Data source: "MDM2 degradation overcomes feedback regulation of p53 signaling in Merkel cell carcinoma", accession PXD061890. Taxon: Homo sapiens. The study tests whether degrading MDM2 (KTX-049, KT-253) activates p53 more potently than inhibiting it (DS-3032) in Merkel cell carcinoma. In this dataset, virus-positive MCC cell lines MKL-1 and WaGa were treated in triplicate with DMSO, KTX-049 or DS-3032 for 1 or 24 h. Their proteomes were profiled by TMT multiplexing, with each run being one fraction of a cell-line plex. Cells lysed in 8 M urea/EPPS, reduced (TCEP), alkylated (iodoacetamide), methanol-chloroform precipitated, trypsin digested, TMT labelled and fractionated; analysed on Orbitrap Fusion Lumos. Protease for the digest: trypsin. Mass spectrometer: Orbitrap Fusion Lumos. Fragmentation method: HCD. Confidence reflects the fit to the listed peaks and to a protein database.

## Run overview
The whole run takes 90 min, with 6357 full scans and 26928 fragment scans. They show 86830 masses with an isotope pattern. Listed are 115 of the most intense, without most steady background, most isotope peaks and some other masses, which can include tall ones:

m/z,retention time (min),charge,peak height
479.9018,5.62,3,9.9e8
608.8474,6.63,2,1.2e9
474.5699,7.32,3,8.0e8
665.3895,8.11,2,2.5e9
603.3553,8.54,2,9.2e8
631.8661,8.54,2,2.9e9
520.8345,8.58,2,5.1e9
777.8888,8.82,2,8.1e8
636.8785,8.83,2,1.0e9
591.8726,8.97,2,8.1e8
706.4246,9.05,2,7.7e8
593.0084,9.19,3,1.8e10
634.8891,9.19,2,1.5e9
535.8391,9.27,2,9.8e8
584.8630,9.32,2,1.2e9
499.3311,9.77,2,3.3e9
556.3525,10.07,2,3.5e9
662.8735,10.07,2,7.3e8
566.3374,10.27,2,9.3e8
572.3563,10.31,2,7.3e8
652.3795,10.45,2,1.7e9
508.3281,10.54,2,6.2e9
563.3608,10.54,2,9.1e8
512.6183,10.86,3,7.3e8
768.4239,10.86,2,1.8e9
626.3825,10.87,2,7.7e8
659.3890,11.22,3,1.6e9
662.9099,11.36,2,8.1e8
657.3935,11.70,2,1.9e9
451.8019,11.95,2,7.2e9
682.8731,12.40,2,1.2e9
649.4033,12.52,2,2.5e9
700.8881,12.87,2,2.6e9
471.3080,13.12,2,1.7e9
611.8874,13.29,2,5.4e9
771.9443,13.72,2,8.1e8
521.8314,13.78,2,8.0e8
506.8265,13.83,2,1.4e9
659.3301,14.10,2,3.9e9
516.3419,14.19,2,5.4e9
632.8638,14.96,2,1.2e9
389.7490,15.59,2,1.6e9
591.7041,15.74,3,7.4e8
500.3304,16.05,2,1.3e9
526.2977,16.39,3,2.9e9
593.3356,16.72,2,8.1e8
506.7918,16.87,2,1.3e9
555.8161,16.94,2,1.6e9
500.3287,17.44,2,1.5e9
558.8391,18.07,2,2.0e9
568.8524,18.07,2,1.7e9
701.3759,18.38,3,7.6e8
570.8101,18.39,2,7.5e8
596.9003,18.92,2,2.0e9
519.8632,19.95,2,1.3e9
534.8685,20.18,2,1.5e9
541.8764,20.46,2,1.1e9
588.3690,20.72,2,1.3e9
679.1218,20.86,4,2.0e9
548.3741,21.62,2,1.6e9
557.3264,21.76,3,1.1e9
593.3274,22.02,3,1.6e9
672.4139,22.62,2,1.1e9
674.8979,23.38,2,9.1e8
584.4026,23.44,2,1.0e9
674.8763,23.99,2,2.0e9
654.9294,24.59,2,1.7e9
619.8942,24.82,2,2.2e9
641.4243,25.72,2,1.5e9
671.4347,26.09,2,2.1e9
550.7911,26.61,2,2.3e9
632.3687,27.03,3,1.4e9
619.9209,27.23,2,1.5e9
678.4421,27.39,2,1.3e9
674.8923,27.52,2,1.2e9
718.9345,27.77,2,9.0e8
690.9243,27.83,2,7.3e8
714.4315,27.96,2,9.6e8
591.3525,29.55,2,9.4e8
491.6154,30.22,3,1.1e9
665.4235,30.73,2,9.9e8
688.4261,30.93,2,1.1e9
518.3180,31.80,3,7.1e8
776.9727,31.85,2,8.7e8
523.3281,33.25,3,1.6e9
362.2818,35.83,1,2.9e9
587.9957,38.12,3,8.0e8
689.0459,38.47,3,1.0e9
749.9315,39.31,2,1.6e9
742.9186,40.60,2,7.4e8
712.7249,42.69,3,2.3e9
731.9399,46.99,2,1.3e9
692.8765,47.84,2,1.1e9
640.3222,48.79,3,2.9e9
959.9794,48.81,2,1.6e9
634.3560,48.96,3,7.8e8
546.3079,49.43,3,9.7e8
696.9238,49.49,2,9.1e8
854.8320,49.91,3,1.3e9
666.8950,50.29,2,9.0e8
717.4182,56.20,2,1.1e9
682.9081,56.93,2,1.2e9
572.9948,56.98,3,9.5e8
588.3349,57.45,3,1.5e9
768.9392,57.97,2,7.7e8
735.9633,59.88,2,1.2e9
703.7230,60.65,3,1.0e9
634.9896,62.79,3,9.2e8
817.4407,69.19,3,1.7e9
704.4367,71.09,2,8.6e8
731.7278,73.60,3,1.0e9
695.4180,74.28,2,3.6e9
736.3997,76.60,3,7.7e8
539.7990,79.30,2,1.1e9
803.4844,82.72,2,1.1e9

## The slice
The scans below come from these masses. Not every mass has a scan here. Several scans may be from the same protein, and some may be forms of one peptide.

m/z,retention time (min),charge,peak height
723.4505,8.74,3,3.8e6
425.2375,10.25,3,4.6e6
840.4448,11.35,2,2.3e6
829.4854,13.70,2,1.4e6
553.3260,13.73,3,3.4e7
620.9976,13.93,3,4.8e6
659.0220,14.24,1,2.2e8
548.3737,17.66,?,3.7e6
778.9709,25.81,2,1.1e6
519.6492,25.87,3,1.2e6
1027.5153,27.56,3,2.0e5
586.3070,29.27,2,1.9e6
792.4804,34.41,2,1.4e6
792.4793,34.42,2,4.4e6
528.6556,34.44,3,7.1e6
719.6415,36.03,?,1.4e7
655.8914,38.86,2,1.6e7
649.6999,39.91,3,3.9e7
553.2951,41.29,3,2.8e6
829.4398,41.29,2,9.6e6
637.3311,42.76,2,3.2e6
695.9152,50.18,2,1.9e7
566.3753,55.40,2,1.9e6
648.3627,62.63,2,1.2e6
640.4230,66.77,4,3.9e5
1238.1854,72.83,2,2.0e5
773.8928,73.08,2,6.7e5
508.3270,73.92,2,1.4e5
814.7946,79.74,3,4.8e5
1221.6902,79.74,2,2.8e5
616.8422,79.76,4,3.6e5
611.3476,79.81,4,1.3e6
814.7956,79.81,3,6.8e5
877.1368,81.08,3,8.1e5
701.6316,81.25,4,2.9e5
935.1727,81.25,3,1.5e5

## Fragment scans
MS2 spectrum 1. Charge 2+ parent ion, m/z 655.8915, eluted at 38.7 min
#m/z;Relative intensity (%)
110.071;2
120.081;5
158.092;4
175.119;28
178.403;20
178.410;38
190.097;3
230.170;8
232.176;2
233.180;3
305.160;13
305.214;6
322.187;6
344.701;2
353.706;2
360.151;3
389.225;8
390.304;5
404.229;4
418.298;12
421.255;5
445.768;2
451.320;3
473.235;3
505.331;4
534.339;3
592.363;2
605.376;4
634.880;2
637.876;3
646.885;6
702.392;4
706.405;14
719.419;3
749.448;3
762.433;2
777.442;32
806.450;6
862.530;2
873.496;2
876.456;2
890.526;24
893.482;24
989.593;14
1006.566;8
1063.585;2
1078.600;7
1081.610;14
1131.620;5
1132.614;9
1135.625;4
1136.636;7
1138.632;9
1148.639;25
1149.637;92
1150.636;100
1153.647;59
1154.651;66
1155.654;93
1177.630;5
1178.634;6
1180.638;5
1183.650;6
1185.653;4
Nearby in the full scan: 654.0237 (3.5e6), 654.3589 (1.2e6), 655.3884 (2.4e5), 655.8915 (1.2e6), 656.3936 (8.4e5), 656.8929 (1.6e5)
Peak labels:
120.08: immonium F
158.09: y1-NH3+
175.12: y1+
305.16: y2-NH3+
305.21: intact tag
322.19: y2+
360.15: int SSNA
390.30: a1+
404.23: y3-NH3+
418.30: b1+
421.26: y3+
505.33: b2+
534.34: y4+
592.36: b3+
605.38: y5+
646.89: precursor-H2O++
702.39: y6-NH3+
706.41: b4+
719.42: y6+
749.45: a5+
777.44: b5+
806.45: y7+
862.53: a6+
873.50: b6-NH3+
876.46: y8-NH3+
890.53: b6+
893.48: y8+
989.59: b7+
Potential peptides:
1. [TMTpro]-LSSNALVFR	99%
Protein: Ufm1-specific protease 2 (UFSP2, Q9NUQ7)

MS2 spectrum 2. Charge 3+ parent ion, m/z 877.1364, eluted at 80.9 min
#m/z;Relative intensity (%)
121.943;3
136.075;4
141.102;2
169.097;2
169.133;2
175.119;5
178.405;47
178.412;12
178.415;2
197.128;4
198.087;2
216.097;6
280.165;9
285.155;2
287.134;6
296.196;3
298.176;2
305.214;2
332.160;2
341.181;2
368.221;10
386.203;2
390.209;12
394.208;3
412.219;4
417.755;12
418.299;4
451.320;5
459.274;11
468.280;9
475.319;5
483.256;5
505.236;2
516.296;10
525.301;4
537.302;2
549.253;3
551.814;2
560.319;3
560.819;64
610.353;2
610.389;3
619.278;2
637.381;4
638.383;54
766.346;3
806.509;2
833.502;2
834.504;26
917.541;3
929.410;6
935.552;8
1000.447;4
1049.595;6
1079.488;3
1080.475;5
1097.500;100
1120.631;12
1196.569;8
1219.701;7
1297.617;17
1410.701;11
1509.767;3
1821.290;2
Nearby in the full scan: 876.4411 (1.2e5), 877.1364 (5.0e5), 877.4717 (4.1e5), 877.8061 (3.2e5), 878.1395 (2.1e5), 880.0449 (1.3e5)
Peak labels:
136.08: immonium Y
141.10: int PA-CO
169.10: int PA
169.13: int PV-CO
175.12: y1+
197.13: int PV
198.09: int TN-H2O
216.10: int TN
280.17: int PVT-H2O
285.16: int NAV
287.13: int TNA
298.18: int PVT
305.21: intact tag
332.16: int PAY
386.20: int VTNA
390.21: y3+
412.22: int PVTN
418.30: b1+
475.32: b2+
483.26: int PVTNA
505.24: y4+
549.25: y9++
610.39: a3+
619.28: y5+
638.38: b3+
766.35: y6+
806.51: a5+
834.50: b5+
917.54: b6-H2O+
929.41: y7+
935.55: b6+
1000.45: y8+
1049.60: b7+
1079.49: y9-H2O+
1080.48: y9-NH3+
1097.50: y9+
1120.63: b8+
1196.57: y10+
1219.70: b9+
1297.62: y11+
1410.70: y12+
1509.77: y13+
Potential peptides:
1. [TMTpro]-LGYPVTNAVITVPAYFNDSQR	99%
Protein: Heat shock 70 kDa protein 1A (HSPA1A, P0DMV8)

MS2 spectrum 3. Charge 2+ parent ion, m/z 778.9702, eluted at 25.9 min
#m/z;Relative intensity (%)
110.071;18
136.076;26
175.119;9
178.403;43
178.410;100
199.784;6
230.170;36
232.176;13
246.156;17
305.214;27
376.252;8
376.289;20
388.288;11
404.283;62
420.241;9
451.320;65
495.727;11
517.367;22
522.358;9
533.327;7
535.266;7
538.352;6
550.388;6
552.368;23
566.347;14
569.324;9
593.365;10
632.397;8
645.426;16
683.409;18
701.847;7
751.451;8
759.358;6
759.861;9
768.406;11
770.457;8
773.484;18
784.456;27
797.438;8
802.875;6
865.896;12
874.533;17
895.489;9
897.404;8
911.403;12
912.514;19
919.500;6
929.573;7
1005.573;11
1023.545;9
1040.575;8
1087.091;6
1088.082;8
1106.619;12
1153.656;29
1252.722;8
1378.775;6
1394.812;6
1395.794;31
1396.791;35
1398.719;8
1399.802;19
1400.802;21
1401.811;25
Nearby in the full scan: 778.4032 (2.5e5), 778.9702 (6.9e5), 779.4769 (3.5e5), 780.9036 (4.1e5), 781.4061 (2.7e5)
Peak labels:
305.21: intact tag
376.29: a1+
404.28: b1+
451.32: y1+
517.37: b2+
552.37: y2+
645.43: b3+
683.41: y3+
770.46: precursor-NH3++
773.48: b4+
784.46: y4+
874.53: b5+
895.49: y5-NH3+
912.51: y5+
1005.57: b6+
1023.55: y6-NH3+
1040.58: y6+
1106.62: b7+
1153.66: y7+
Potential peptides:
1. [TMTpro]-VLQQTMTK[TMTpro]	99%
Protein: Mitochondrial genome maintenance exonuclease 1 (MGME1, Q9BQP7)

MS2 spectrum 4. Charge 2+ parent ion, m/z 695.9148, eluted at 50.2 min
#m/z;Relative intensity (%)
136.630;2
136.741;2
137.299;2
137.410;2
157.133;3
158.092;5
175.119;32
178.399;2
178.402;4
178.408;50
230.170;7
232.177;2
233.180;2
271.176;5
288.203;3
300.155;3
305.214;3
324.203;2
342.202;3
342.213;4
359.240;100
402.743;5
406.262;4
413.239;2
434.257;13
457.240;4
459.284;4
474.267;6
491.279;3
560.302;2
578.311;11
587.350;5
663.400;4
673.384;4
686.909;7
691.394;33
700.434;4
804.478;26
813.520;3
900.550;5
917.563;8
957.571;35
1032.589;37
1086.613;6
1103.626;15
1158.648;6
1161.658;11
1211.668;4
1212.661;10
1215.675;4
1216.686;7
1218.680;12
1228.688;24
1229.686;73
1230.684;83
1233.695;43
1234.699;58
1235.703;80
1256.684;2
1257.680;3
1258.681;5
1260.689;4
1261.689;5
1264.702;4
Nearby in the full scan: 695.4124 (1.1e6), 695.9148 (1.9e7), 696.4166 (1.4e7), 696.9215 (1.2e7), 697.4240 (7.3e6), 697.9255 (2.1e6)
Peak labels:
158.09: y1-NH3+
175.12: y1+
271.18: y2-NH3+
288.20: y2+
300.16: int LDA
305.21: intact tag
342.20: int ILD
342.21: y3-NH3+
359.24: y3+
406.26: a1+
413.24: int ILDA
434.26: b1+
457.24: y4-NH3+
474.27: y4+
491.28: b2+
560.30: b3-H2O+
578.31: b3+
587.35: y5+
663.40: a4+
673.38: b4-H2O+
686.91: precursor-H2O++
691.39: b4+
700.43: y6+
804.48: b5+
813.52: y7+
900.55: y8+
917.56: b6+
957.57: y9+
1032.59: b7+
1103.63: b8+
Potential peptides:
1. [TMTpro]-EGSIILDAIR	99%
Protein: ER degradation-enhancing alpha-mannosidase-like protein 3 (EDEM3, Q9BZQ6)

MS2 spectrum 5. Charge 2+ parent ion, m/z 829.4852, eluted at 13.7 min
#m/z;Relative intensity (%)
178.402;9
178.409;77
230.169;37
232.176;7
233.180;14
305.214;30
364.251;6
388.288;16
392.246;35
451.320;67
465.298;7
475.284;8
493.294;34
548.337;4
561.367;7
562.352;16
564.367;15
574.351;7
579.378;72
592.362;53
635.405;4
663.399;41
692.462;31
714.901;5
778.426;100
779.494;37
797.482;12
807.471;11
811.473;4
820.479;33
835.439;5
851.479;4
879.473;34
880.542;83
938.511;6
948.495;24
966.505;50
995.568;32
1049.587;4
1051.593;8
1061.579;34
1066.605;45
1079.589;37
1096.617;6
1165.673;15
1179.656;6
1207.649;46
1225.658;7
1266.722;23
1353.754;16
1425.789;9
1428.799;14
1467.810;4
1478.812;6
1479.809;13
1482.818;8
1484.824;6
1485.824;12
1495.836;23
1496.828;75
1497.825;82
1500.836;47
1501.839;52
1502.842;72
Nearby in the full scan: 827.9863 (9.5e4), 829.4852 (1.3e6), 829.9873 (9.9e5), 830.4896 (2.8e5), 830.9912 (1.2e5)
Peak labels:
305.21: intact tag
364.25: a1+
392.25: b1+
451.32: y1+
465.30: a2+
475.28: b2-H2O+
493.29: b2+
561.37: y2-H2O+
562.35: y2-NH3+
564.37: a3+
574.35: b3-H2O+
579.38: y2+
592.36: b3+
635.41: a4+
663.40: b4+
692.46: y3+
778.43: b5+
779.49: y4+
820.48: precursor-H2O++
851.48: a6+
879.47: b6+
880.54: y5+
938.51: a7+
948.50: b7-H2O+
966.51: b7+
995.57: y6+
1049.59: y7-NH3+
1051.59: a8+
1061.58: b8-H2O+
1066.61: y7+
1079.59: b8+
1165.67: y8+
1179.66: a9+
1207.65: b9+
1266.72: y9+
Potential peptides:
1. [TMTpro]-STVADTSIQK[TMTpro]	99%
Protein: Synaptotagmin-like protein 2 (SYTL2, Q9HCH5)

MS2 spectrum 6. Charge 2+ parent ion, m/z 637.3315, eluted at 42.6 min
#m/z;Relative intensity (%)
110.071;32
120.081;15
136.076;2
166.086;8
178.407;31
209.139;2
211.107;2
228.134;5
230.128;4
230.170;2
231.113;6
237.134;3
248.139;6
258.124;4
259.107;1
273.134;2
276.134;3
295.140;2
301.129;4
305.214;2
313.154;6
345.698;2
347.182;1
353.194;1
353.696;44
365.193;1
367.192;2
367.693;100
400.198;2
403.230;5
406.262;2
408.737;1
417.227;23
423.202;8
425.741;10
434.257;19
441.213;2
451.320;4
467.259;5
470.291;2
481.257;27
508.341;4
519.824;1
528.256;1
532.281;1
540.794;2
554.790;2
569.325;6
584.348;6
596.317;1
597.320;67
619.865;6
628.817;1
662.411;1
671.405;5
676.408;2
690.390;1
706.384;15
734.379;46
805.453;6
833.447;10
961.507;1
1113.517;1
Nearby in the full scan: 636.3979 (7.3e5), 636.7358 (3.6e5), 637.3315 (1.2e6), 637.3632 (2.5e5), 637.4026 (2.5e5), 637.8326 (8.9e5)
Peak labels:
110.07: immonium H
120.08: immonium F
136.08: immonium Y
166.09: y1+
209.14: int HV-CO
228.13: int VQ
237.13: int HV
248.14: int QF-CO
273.13: int YH-CO
276.13: int QF
301.13: int YH
305.21: intact tag
313.15: y2+
365.19: int HVQ
400.20: int YHV
406.26: a1+
417.23: b4++
423.20: y3-H2O+
434.26: b1+
441.21: y3+
481.26: b5++
528.26: int YHVQ
554.79: b6++
569.33: a2+
597.32: b2+
628.82: precursor-NH3++
706.38: a3+
734.38: b3+
805.45: a4+
833.45: b4+
961.51: b5+
Potential peptides:
1. [TMTpro]-EYHVQFF	98%
Protein: Histone-lysine N-methyltransferase NSD3 (NSD3, Q9BZ95)

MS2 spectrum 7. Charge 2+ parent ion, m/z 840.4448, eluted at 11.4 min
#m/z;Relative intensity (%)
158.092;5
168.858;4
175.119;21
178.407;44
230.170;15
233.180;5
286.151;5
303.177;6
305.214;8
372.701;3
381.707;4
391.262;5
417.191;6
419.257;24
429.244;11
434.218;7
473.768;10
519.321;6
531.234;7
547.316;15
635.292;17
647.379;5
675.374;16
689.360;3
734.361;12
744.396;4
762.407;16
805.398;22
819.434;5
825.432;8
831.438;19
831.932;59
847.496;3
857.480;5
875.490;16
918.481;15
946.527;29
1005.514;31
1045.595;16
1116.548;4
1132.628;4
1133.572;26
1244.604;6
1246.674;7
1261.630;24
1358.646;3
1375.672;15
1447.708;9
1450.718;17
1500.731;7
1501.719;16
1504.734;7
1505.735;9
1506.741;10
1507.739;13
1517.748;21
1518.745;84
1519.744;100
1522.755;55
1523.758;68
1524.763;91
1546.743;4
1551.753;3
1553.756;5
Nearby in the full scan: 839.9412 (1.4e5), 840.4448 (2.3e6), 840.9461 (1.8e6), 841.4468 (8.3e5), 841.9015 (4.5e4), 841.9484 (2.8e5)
Peak labels:
158.09: y1-NH3+
175.12: y1+
286.15: y3-NH3+
303.18: y3+
305.21: intact tag
391.26: a1+
417.19: y4-NH3+
419.26: b1+
434.22: y4+
519.32: a2+
531.23: y5-NH3+
547.32: b2+
635.29: y6+
647.38: a3+
675.37: b3+
734.36: y7+
744.40: b4-H2O+
762.41: b4+
805.40: y8+
831.44: precursor-H2O++
831.93: precursor-NH3++
847.50: a5+
857.48: b5-H2O+
875.49: b5+
918.48: y9+
946.53: b6+
1005.51: y10+
1045.60: b7+
1116.55: y11-NH3+
1132.63: b8+
1133.57: y11+
1244.60: y12-NH3+
1246.67: b9+
1261.63: y12+
Potential peptides:
1. [TMTpro]-NQQSLAVSNMGAR	99%
Protein: Tyrosine-protein phosphatase non-receptor type 9 (PTPN9, P43378)

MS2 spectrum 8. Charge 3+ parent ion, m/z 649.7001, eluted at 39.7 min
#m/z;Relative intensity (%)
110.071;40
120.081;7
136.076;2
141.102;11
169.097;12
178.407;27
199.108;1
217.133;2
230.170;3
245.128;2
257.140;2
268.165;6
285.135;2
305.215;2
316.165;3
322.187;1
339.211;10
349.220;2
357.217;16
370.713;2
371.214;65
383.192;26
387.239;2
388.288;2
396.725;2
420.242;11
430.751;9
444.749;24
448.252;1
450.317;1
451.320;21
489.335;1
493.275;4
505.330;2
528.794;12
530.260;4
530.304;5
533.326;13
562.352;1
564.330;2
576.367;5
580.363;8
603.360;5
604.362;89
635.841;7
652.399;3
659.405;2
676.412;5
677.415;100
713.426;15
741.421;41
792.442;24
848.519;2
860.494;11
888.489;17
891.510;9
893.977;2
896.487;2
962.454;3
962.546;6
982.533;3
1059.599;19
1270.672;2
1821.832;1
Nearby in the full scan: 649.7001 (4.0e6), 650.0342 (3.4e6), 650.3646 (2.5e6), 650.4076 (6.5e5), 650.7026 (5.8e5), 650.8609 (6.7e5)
Peak labels:
110.07: immonium H
120.08: immonium F
141.10: int PA-CO
169.10: int PA
217.13: int FP-CO
245.13: int FP
257.14: int HF-CO
268.17: int PAV
285.14: int HF
305.22: intact tag
316.17: int FPA
322.19: int LAH
339.21: y3++
371.21: b4++
383.19: int PAVD
396.73: y4++
420.24: b1+
444.75: b5++
451.32: y1+
493.28: b6++
505.33: a2+
528.79: b7++
530.30: y7++
533.33: b2+
562.35: y2-H2O+
576.37: a3+
580.36: y2+
604.36: b3+
635.84: b9++
659.41: y3-H2O+
677.42: y3+
713.43: a4+
741.42: b4+
792.44: y4+
860.49: a5+
888.49: b5+
891.51: y5+
962.55: y6+
1059.60: y7+
1270.67: b9+
Potential peptides:
1. [TMTpro]-DLAHFPAVDPEK[TMTpro]	99%
Protein: Protein O-glucosyltransferase 2 (POGLUT2, Q6UW63)

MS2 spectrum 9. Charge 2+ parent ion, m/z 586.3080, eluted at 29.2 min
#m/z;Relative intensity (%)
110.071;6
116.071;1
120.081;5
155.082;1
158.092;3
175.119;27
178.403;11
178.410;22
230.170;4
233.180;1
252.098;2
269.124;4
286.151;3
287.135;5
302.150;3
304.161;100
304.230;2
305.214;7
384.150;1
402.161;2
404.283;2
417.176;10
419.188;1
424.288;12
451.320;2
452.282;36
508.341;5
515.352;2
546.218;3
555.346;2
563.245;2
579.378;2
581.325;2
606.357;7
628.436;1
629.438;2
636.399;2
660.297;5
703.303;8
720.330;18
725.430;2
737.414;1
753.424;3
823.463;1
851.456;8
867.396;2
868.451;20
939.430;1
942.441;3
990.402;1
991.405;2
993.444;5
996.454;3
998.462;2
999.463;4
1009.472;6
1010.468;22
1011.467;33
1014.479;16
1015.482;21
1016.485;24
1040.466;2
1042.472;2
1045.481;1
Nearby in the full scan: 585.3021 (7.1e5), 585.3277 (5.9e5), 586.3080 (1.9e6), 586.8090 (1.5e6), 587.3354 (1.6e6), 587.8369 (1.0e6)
Peak labels:
120.08: immonium F
155.08: int PG
158.09: y1-NH3+
175.12: y1+
286.15: y2-H2O+
287.14: y2-NH3+
302.15: int PGF
304.16: y2+
305.21: intact tag
402.16: y3-NH3+
417.18: int PGFD
419.19: y3+
424.29: a1+
452.28: b1+
546.22: int PGFDE
606.36: b3+
703.30: y6-NH3+
720.33: y6+
725.43: a4+
753.42: b4+
868.45: b5+
Potential peptides:
1. [TMTpro]-FPGFDER	98%
Protein: Annexin A5 (ANXA5, P08758)

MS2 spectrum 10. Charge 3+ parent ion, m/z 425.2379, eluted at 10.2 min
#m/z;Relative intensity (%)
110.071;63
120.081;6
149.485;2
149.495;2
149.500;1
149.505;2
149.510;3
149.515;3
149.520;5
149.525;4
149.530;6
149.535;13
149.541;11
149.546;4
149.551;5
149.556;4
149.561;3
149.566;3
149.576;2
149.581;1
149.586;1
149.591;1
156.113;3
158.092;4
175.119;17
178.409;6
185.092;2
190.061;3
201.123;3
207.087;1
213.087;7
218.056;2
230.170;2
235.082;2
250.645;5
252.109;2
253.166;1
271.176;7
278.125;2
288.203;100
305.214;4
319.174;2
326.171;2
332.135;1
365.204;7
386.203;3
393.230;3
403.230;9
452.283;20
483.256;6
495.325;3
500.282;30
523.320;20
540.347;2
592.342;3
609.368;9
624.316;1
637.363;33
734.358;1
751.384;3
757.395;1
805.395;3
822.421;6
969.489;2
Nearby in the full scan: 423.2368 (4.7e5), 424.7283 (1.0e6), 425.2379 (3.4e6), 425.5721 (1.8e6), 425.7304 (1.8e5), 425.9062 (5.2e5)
Peak labels:
110.07: immonium H
120.08: immonium F
158.09: y1-NH3+
175.12: y1+
185.09: int PD-CO
213.09: int PD
250.65: y4++
252.11: int NH
271.18: y2-NH3+
288.20: y2+
305.21: intact tag
319.17: y5++
326.17: int PDL
386.20: y3-NH3+
403.23: y3+
452.28: b1+
483.26: y4-NH3+
495.33: a2+
500.28: y4+
523.32: b2+
609.37: a3+
637.36: b3+
734.36: y6-NH3+
751.38: y6+
757.40: b4-NH3+
805.40: y7-NH3+
822.42: y7+
Potential peptides:
1. [TMTpro]-FANHPDLR	99%
Protein: NADH dehydrogenase [ubiquinone] iron-sulfur protein 3, mitochondrial (NDUFS3, O75489)

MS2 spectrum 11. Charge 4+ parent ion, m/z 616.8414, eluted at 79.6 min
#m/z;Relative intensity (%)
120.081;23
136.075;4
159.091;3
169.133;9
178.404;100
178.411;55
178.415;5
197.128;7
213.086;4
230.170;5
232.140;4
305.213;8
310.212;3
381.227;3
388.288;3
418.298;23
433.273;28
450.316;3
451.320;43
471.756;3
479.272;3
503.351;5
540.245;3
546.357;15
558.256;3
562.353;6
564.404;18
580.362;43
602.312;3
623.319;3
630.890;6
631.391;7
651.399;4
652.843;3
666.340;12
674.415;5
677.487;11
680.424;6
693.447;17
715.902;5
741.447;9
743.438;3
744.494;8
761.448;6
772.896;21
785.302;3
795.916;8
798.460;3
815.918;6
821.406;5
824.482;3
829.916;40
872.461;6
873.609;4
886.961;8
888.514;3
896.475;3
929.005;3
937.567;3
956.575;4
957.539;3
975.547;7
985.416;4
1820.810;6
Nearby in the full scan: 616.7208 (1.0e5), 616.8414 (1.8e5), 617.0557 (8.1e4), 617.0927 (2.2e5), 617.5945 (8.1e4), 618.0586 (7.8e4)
Peak labels: nothing assigned
Potential peptides: not identified

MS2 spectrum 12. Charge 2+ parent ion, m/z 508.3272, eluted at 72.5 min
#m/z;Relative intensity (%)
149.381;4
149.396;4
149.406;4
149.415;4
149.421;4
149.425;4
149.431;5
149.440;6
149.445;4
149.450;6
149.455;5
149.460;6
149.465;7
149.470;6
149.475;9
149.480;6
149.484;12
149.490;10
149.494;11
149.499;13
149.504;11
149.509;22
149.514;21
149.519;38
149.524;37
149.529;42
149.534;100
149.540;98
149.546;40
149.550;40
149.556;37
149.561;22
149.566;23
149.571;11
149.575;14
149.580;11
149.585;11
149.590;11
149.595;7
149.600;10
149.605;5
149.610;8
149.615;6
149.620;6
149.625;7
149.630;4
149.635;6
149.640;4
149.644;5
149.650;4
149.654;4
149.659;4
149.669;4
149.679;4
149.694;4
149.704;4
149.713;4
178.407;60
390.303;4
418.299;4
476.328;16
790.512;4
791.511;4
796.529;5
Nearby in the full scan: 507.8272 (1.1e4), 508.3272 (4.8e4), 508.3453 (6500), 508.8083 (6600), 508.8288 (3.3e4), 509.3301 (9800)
Peak labels: nothing assigned
Potential peptides: not identified

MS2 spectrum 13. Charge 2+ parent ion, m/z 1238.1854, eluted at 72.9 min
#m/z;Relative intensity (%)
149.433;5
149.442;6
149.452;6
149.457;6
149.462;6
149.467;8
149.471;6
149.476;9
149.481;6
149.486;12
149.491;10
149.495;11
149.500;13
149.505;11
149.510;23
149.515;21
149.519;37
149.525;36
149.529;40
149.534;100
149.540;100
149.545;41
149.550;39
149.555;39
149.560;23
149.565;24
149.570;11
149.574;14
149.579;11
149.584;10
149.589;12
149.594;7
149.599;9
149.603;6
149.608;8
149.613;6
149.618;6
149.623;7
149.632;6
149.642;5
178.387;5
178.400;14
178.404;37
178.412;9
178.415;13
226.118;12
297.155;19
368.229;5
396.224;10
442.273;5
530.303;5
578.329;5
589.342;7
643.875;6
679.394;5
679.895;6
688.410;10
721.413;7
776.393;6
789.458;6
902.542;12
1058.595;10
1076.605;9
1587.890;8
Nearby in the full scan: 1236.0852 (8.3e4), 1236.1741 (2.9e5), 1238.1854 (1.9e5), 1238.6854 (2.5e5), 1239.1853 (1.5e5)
Peak labels:
442.27: b1+
589.34: b2+
679.39: b10++
679.90: b10++ iso1
688.41: b3+
776.39: y8+
789.46: b4+
902.54: b5+
1058.60: b7-H2O+
1076.61: b7+
Potential peptides:
1. [TMTpro]-HFVTISSPLATQIPQAVGAAY	75%
Protein: 2-oxoisovalerate dehydrogenase subunit alpha, mitochondrial (BCKDHA, P12694), if the peptide is right

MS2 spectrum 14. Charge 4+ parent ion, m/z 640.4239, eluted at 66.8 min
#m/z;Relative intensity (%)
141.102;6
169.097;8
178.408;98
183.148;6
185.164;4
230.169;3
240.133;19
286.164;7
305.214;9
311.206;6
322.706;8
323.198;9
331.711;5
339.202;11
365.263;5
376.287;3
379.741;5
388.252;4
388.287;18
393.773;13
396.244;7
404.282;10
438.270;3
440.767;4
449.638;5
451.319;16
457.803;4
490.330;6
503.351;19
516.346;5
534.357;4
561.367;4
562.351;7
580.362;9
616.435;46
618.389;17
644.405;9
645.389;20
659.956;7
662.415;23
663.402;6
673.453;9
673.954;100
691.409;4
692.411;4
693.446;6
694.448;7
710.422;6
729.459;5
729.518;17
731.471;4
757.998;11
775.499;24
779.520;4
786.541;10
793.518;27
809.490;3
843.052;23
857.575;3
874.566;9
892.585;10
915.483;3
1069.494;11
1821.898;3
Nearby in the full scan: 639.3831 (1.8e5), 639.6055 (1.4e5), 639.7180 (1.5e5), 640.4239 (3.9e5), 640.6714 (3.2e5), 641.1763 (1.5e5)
Peak labels: nothing assigned
Potential peptides: not identified

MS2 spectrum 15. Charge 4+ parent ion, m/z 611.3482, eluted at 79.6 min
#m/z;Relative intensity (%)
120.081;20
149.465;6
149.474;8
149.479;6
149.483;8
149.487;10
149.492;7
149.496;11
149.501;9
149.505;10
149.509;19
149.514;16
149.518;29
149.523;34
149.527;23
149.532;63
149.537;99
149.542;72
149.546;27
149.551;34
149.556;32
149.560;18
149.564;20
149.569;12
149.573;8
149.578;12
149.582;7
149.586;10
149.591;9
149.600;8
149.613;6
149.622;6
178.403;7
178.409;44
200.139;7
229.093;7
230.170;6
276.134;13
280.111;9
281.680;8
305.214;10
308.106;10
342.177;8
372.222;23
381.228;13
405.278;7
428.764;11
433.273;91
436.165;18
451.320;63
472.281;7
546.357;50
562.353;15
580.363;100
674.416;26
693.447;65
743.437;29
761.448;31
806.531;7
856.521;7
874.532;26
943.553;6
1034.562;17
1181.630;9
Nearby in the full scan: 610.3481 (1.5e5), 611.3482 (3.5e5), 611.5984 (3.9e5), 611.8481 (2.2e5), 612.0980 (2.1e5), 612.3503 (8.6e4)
Peak labels:
120.08: immonium F
229.09: int NN
276.13: int FQ
280.11: int C[Carbamidomethyl]F-CO
281.68: y2-H2O++
305.21: intact tag
308.11: int C[Carbamidomethyl]F
342.18: int QVN
405.28: a1+
433.27: b1+
436.17: int C[Carbamidomethyl]FQ
451.32: y1+
546.36: b2+
562.35: y2-H2O+
580.36: y2+
674.42: b3+
693.45: y3+
743.44: b4-H2O+
761.45: b4+
806.53: y4+
856.52: b5-H2O+
874.53: b5+
1034.56: b6+
1181.63: b7+
Potential peptides:
1. [TMTpro]-QIQSLC[Carbamidomethyl]FQVNNLLEK[TMTpro]	99%
Protein: COP9 signalosome complex subunit 4 (COPS4, Q9BT78)

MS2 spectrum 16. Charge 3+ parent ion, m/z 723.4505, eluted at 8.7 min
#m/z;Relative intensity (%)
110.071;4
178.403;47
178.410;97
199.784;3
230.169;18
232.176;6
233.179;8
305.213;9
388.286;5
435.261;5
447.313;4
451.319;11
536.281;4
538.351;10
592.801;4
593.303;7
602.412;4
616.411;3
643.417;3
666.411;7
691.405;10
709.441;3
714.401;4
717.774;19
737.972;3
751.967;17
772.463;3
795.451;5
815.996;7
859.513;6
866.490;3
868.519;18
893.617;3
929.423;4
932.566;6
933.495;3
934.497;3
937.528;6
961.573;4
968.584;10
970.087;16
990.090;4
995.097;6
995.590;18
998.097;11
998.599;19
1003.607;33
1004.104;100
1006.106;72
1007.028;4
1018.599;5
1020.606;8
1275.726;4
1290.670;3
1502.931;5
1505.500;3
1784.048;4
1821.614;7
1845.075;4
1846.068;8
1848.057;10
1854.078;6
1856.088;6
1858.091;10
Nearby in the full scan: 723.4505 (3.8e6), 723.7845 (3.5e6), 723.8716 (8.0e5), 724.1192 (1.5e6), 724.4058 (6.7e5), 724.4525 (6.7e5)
Peak labels:
305.21: intact tag
447.31: b2++
451.32: y1+
538.35: y2+
616.41: b5++
643.42: b6-NH3++
666.41: y3+
717.77: precursor-NH3+++
751.97: b8++
795.45: y4+
816.00: b9++
859.51: b10++
866.49: y5+
893.62: b2+
937.53: y6+
1275.73: y9+
1502.93: b8+
Potential peptides:
1. [TMTpro]-K[TMTpro]RPQIAAEQSK[TMTpro]	90%
Protein: Synaptotagmin-like protein 2 (SYTL2, Q9HCH5)

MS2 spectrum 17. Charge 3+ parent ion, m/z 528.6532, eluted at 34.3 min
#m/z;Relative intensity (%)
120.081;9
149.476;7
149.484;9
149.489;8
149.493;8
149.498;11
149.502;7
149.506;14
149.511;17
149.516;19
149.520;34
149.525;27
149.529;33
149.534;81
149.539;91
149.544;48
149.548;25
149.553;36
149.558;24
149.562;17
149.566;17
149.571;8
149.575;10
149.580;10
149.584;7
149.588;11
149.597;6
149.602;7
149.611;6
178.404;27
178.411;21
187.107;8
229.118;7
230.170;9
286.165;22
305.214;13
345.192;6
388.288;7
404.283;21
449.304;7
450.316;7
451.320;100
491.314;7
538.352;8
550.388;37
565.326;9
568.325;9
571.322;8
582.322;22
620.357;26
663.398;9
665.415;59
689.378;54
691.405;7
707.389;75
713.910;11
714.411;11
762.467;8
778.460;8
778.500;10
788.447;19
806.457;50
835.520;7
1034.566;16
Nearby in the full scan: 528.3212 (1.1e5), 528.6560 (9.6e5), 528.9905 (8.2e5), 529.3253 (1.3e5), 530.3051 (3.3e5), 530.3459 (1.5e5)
Peak labels:
305.21: intact tag
404.28: b1+
451.32: y1+
491.31: b2+
550.39: y2+
582.32: y8-NH3++
620.36: b3+
665.42: y3+
689.38: b4-H2O+
707.39: b4+
778.46: a5+
778.50: y4+
788.45: b5-H2O+
806.46: b5+
1034.57: b7+
Potential peptides:
1. [TMTpro]-VSESVIDVK[TMTpro]	99%
Protein: TATA element modulatory factor (TMF1, P82094)

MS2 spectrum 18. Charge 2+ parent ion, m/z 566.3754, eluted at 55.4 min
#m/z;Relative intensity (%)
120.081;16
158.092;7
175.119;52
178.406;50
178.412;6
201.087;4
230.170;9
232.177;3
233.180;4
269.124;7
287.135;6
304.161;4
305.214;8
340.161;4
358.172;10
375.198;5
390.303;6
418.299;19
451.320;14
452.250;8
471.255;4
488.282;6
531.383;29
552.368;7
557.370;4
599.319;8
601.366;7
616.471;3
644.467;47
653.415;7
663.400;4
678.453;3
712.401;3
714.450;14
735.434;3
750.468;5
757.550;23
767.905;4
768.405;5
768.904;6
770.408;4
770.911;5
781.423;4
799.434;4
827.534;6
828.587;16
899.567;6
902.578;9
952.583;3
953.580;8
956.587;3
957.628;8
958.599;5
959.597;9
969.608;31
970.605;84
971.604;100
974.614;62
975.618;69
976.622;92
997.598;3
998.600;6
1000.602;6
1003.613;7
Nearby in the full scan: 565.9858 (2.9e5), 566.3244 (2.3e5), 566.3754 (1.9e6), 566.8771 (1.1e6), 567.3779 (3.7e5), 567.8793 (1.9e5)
Peak labels:
158.09: y1-NH3+
175.12: y1+
287.14: y2-NH3+
304.16: y2+
305.21: intact tag
358.17: y3-NH3+
375.20: y3+
390.30: a1+
418.30: b1+
471.26: y4-NH3+
488.28: y4+
531.38: b2+
557.37: precursor-H2O++
601.37: y5+
616.47: a3+
644.47: b3+
714.45: y6+
757.55: b4+
828.59: b5+
957.63: b6+
Potential peptides:
1. [TMTpro]-LLLLAER	99%
Protein: Ubiquitin carboxyl-terminal hydrolase 24 (USP24, Q9UPU5) (or a close relative)
Apparently also in the isolation window: [TMTpro]-M[Oxidation]FLSFPTTK[TMTpro] (3+), giving y1+ 451.32, y2+ 552.37, b2+ 599.32, y3+ 653.42, b3+ 712.40, y4+ 750.47, b4+ 799.43

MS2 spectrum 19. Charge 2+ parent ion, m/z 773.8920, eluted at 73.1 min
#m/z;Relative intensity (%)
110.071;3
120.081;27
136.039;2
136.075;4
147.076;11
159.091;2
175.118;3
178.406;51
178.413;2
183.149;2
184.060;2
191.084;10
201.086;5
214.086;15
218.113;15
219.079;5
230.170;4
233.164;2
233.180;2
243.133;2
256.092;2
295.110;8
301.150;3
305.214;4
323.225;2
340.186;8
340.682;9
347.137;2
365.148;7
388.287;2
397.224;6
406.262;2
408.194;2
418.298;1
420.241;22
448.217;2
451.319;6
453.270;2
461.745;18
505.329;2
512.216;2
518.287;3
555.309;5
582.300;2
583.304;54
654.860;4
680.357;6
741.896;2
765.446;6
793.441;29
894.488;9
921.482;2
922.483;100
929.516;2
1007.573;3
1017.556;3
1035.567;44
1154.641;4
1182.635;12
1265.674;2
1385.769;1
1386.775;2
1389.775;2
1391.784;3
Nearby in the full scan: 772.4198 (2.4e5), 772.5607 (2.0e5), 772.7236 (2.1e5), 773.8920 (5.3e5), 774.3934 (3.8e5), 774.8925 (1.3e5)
Peak labels:
120.08: immonium F
136.08: immonium Y
147.08: y1+
191.08: int M[Oxidation]A-CO
201.09: y2-NH3+
218.11: y2+
219.08: int M[Oxidation]A
243.13: int LE
295.11: int FM[Oxidation]
301.15: y3-CH4SO+
305.21: intact tag
340.19: int PLE
347.14: y3-H2O+
365.15: y3+
408.19: int LFM[Oxidation]
420.24: b1+
448.22: y4-CH4SO+
453.27: int PLEL
512.22: y4+
555.31: a2+
583.30: b2+
680.36: b3+
741.90: precursor-CH4SO++
765.45: a4+
793.44: b4+
894.49: a5+
922.48: b5+
1007.57: a6+
1017.56: b6-H2O+
1035.57: b6+
1154.64: a7+
1182.64: b7+
1265.67: b8-CH4SO+
Potential peptides:
1. [TMTpro]-DYPLELFM[Oxidation]AQ	99%
Protein: 2-oxoisovalerate dehydrogenase subunit alpha, mitochondrial (BCKDHA, P12694)

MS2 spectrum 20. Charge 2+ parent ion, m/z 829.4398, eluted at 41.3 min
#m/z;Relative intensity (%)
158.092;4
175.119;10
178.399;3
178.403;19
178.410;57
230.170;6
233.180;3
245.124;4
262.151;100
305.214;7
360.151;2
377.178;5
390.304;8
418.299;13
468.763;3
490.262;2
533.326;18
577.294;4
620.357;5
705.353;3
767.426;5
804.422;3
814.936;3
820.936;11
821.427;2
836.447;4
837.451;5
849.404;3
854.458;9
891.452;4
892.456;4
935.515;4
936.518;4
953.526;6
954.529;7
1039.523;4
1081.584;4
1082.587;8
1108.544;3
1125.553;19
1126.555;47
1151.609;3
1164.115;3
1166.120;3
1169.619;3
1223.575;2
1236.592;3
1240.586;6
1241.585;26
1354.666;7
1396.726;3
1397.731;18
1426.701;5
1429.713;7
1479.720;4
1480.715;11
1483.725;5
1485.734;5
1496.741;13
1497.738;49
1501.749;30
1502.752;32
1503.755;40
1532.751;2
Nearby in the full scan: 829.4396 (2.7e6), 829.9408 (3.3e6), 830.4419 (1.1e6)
Peak labels:
158.09: y1-NH3+
175.12: y1+
245.12: y2-NH3+
262.15: y2+
305.21: intact tag
360.15: y3-NH3+
377.18: y3+
390.30: a1+
418.30: b1+
490.26: y4+
533.33: b2+
577.29: y5+
620.36: b3+
705.35: y6+
767.43: b4+
804.42: y7+
836.45: b5-H2O+
854.46: b5+
891.45: y8+
892.46: y8+ iso1
935.52: b6-H2O+
936.52: b6-H2O+ iso1
953.53: b6+
954.53: b6+ iso1
1081.58: b7+
1125.55: y10+
1240.59: y11+
1396.73: b10+
Potential peptides:
1. [TMTpro]-IDSFSVQSLDSR	99%
Protein: TATA element modulatory factor (TMF1, P82094)

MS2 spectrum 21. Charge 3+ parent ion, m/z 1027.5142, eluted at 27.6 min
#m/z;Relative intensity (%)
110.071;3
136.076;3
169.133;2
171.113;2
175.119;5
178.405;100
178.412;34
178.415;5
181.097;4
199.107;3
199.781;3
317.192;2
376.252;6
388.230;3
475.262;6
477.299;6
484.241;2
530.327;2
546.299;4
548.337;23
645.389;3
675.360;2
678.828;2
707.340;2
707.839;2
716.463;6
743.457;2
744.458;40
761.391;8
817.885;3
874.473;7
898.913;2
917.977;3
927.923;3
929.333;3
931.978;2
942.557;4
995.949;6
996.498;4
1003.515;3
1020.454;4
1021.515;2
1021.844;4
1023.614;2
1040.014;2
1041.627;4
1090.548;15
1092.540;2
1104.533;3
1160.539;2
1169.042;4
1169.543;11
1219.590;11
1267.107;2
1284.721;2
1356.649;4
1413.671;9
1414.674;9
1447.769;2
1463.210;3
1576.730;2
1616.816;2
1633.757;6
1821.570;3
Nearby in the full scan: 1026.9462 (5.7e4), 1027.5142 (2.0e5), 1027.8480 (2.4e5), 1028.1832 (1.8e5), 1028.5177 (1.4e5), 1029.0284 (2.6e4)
Peak labels:
110.07: immonium H
136.08: immonium Y
171.11: int PT-CO
175.12: y1+
181.10: int PT-H2O
199.11: int PT
317.19: y3+
376.25: b1+
388.23: y4+
475.26: y5+
477.30: b2+
484.24: int PTVGE
530.33: b3-H2O+
546.30: y6+
548.34: b3+
645.39: b4+
678.83: y13++
707.34: y14++
707.84: y14++ iso1
716.46: a5+
744.46: b5+
761.39: y8+
874.47: y9+
898.91: y17++
942.56: b7+
1003.52: y10+
1020.45: y20++
1021.52: precursor-H2O+++
1021.84: precursor-NH3+++
1023.61: b8-H2O+
1041.63: b8+
1090.55: y11+
1169.04: y23++
1219.59: y12+
1267.11: y25++
1284.72: b11+
1356.65: y13+
1413.67: y14+
1414.67: y14+ iso1
1447.77: b12+
1576.73: y15+
1633.76: y16+
Potential peptides:
1. [TMTpro]-ATAPVPTVGEGYGYGHESELSQASAAAR	99%
Protein: RNA-binding protein 4 (RBM4, Q9BWF3)

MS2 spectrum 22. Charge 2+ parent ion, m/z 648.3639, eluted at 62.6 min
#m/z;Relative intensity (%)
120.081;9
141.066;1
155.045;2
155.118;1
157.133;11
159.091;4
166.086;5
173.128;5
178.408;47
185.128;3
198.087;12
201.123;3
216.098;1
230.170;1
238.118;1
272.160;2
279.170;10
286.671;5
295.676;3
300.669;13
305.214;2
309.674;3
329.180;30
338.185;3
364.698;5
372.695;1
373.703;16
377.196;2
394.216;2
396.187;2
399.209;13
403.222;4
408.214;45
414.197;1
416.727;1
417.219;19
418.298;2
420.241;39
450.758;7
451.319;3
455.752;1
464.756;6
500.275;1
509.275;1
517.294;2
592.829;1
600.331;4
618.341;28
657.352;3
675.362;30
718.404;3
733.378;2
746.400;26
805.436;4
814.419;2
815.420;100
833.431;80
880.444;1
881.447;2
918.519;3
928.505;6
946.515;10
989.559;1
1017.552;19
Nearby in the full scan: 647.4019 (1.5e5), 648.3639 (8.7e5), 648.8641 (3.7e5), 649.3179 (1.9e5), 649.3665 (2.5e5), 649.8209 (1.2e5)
Peak labels:
120.08: immonium F
157.13: int IA-CO
166.09: y1+
173.13: int SI-CO
185.13: int IA
198.09: int GAS-H2O
201.12: int SI
216.10: int GAS
272.16: int ASI
279.17: y2+
305.21: intact tag
329.18: int GASI
414.20: int PTGAS
420.24: b1+
517.29: b2+
600.33: b3-H2O+
618.34: b3+
657.35: b4-H2O+
675.36: b4+
718.40: a5+
746.40: b5+
805.44: a6+
815.42: b6-H2O+
833.43: b6+
918.52: a7+
928.51: b7-H2O+
946.52: b7+
989.56: a8+
1017.55: b8+
Potential peptides:
1. [TMTpro]-DPTGASIALF	99%
Protein: Tyrosine-protein phosphatase non-receptor type 9 (PTPN9, P43378)

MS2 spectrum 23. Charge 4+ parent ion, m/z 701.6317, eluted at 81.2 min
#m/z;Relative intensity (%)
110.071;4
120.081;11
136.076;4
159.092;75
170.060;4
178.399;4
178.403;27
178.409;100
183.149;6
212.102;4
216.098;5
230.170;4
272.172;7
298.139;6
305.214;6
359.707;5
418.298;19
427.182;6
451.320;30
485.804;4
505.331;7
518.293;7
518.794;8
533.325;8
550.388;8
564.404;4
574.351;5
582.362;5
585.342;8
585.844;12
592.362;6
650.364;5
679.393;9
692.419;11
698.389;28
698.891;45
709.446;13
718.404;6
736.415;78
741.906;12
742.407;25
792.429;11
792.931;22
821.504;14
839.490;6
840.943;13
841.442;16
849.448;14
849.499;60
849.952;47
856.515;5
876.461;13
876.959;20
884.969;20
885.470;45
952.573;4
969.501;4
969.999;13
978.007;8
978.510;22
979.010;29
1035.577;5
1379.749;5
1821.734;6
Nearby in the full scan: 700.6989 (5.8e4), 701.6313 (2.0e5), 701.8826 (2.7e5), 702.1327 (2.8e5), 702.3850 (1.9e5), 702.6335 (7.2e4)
Peak labels:
120.08: immonium F
159.09: immonium W
216.10: int NT
272.17: y2+
298.14: int PEA
305.21: intact tag
418.30: b1+
427.18: int PEAE
505.33: b2+
574.35: b3-H2O+
585.34: y10++
585.84: y10++ iso1
592.36: b3+
679.39: b4+
692.42: y6-NH3+
698.39: y12++
698.89: y12++ iso1
709.45: y6+
718.40: b5-H2O+
736.42: b5+
741.91: y13++
792.43: y14++
821.50: a6+
839.49: y7-NH3+
840.94: y15-NH3++
841.44: y15-NH3++ iso1
849.45: y15++
849.50: b6+
856.52: y7+
876.46: y16-NH3++
876.96: y16-NH3++ iso1
884.97: y16++
952.57: y8-NH3+
969.50: y17-NH3++
978.01: y17++
1035.58: b7+
Potential peptides:
1. [TMTpro]-LSSSGIWANTSPEAELFPALRPR	99%
Protein: Tripartite motif-containing protein 26 (TRIM26, Q12899)

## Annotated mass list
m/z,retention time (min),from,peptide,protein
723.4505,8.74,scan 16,[TMTpro]-K[TMTpro]RPQIAAEQSK[TMTpro],SYTL2
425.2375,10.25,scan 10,[TMTpro]-FANHPDLR,NDUFS3
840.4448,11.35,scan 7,[TMTpro]-NQQSLAVSNMGAR,PTPN9
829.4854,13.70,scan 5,[TMTpro]-STVADTSIQK[TMTpro],SYTL2
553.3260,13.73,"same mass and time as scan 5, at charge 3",[TMTpro]-STVADTSIQK[TMTpro],SYTL2
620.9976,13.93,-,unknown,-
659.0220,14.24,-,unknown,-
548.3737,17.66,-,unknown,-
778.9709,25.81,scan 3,[TMTpro]-VLQQTMTK[TMTpro],MGME1
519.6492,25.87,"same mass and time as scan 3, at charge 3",[TMTpro]-VLQQTMTK[TMTpro],MGME1
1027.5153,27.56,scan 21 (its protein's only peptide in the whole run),[TMTpro]-ATAPVPTVGEGYGYGHESELSQASAAAR,RBM4 (rests on one peptide)
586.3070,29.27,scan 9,[TMTpro]-FPGFDER,ANXA5
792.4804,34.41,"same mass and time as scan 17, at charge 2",[TMTpro]-VSESVIDVK[TMTpro],TMF1
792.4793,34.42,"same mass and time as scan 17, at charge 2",[TMTpro]-VSESVIDVK[TMTpro],TMF1
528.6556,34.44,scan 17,[TMTpro]-VSESVIDVK[TMTpro],TMF1
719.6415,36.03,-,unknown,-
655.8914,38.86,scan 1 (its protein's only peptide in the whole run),[TMTpro]-LSSNALVFR,UFSP2 (rests on one peptide)
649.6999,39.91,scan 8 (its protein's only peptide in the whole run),[TMTpro]-DLAHFPAVDPEK[TMTpro],POGLUT2 (rests on one peptide)
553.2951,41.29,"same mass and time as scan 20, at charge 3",[TMTpro]-IDSFSVQSLDSR,TMF1
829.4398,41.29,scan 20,[TMTpro]-IDSFSVQSLDSR,TMF1
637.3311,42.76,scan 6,[TMTpro]-EYHVQFF,NSD3
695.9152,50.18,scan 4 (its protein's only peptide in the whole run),[TMTpro]-EGSIILDAIR,EDEM3 (rests on one peptide)
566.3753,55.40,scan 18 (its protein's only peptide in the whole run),[TMTpro]-LLLLAER,USP24 (or a close relative) (rests on one peptide)
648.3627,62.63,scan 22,[TMTpro]-DPTGASIALF,PTPN9
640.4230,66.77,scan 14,unknown,-
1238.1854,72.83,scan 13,[TMTpro]-HFVTISSPLATQIPQAVGAAY (uncertain),"BCKDHA, if the peptide is right"
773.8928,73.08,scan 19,[TMTpro]-DYPLELFM[Oxidation]AQ,BCKDHA
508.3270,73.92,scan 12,unknown,-
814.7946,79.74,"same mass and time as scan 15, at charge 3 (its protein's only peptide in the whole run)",[TMTpro]-QIQSLC[Carbamidomethyl]FQVNNLLEK[TMTpro],COPS4 (rests on one peptide)
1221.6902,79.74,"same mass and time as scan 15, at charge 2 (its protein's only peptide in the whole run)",[TMTpro]-QIQSLC[Carbamidomethyl]FQVNNLLEK[TMTpro],COPS4 (rests on one peptide)
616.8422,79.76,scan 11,unknown,-
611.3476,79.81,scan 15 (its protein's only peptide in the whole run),[TMTpro]-QIQSLC[Carbamidomethyl]FQVNNLLEK[TMTpro],COPS4 (rests on one peptide)
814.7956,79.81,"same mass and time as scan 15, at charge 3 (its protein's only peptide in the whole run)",[TMTpro]-QIQSLC[Carbamidomethyl]FQVNNLLEK[TMTpro],COPS4 (rests on one peptide)
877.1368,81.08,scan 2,[TMTpro]-LGYPVTNAVITVPAYFNDSQR,HSPA1A
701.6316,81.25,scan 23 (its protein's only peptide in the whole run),[TMTpro]-LSSSGIWANTSPEAELFPALRPR,TRIM26 (rests on one peptide)
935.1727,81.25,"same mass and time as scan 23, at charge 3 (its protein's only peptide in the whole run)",[TMTpro]-LSSSGIWANTSPEAELFPALRPR,TRIM26 (rests on one peptide)

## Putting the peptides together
- Scans 5 and 16: 2 peptides of Synaptotagmin-like protein 2 (SYTL2, Q9HCH5). These scans cover residues 79-89 and 204-213 of its 934 residues.
- Scans 7 and 22: 2 peptides of Tyrosine-protein phosphatase non-receptor type 9 (PTPN9, P43378). These scans cover residues 103-112 and 489-501 of its 593 residues.
- Scans 17 and 20: 2 peptides of TATA element modulatory factor (TMF1, P82094). These scans cover residues 196-204 and 326-337 of its 1093 residues.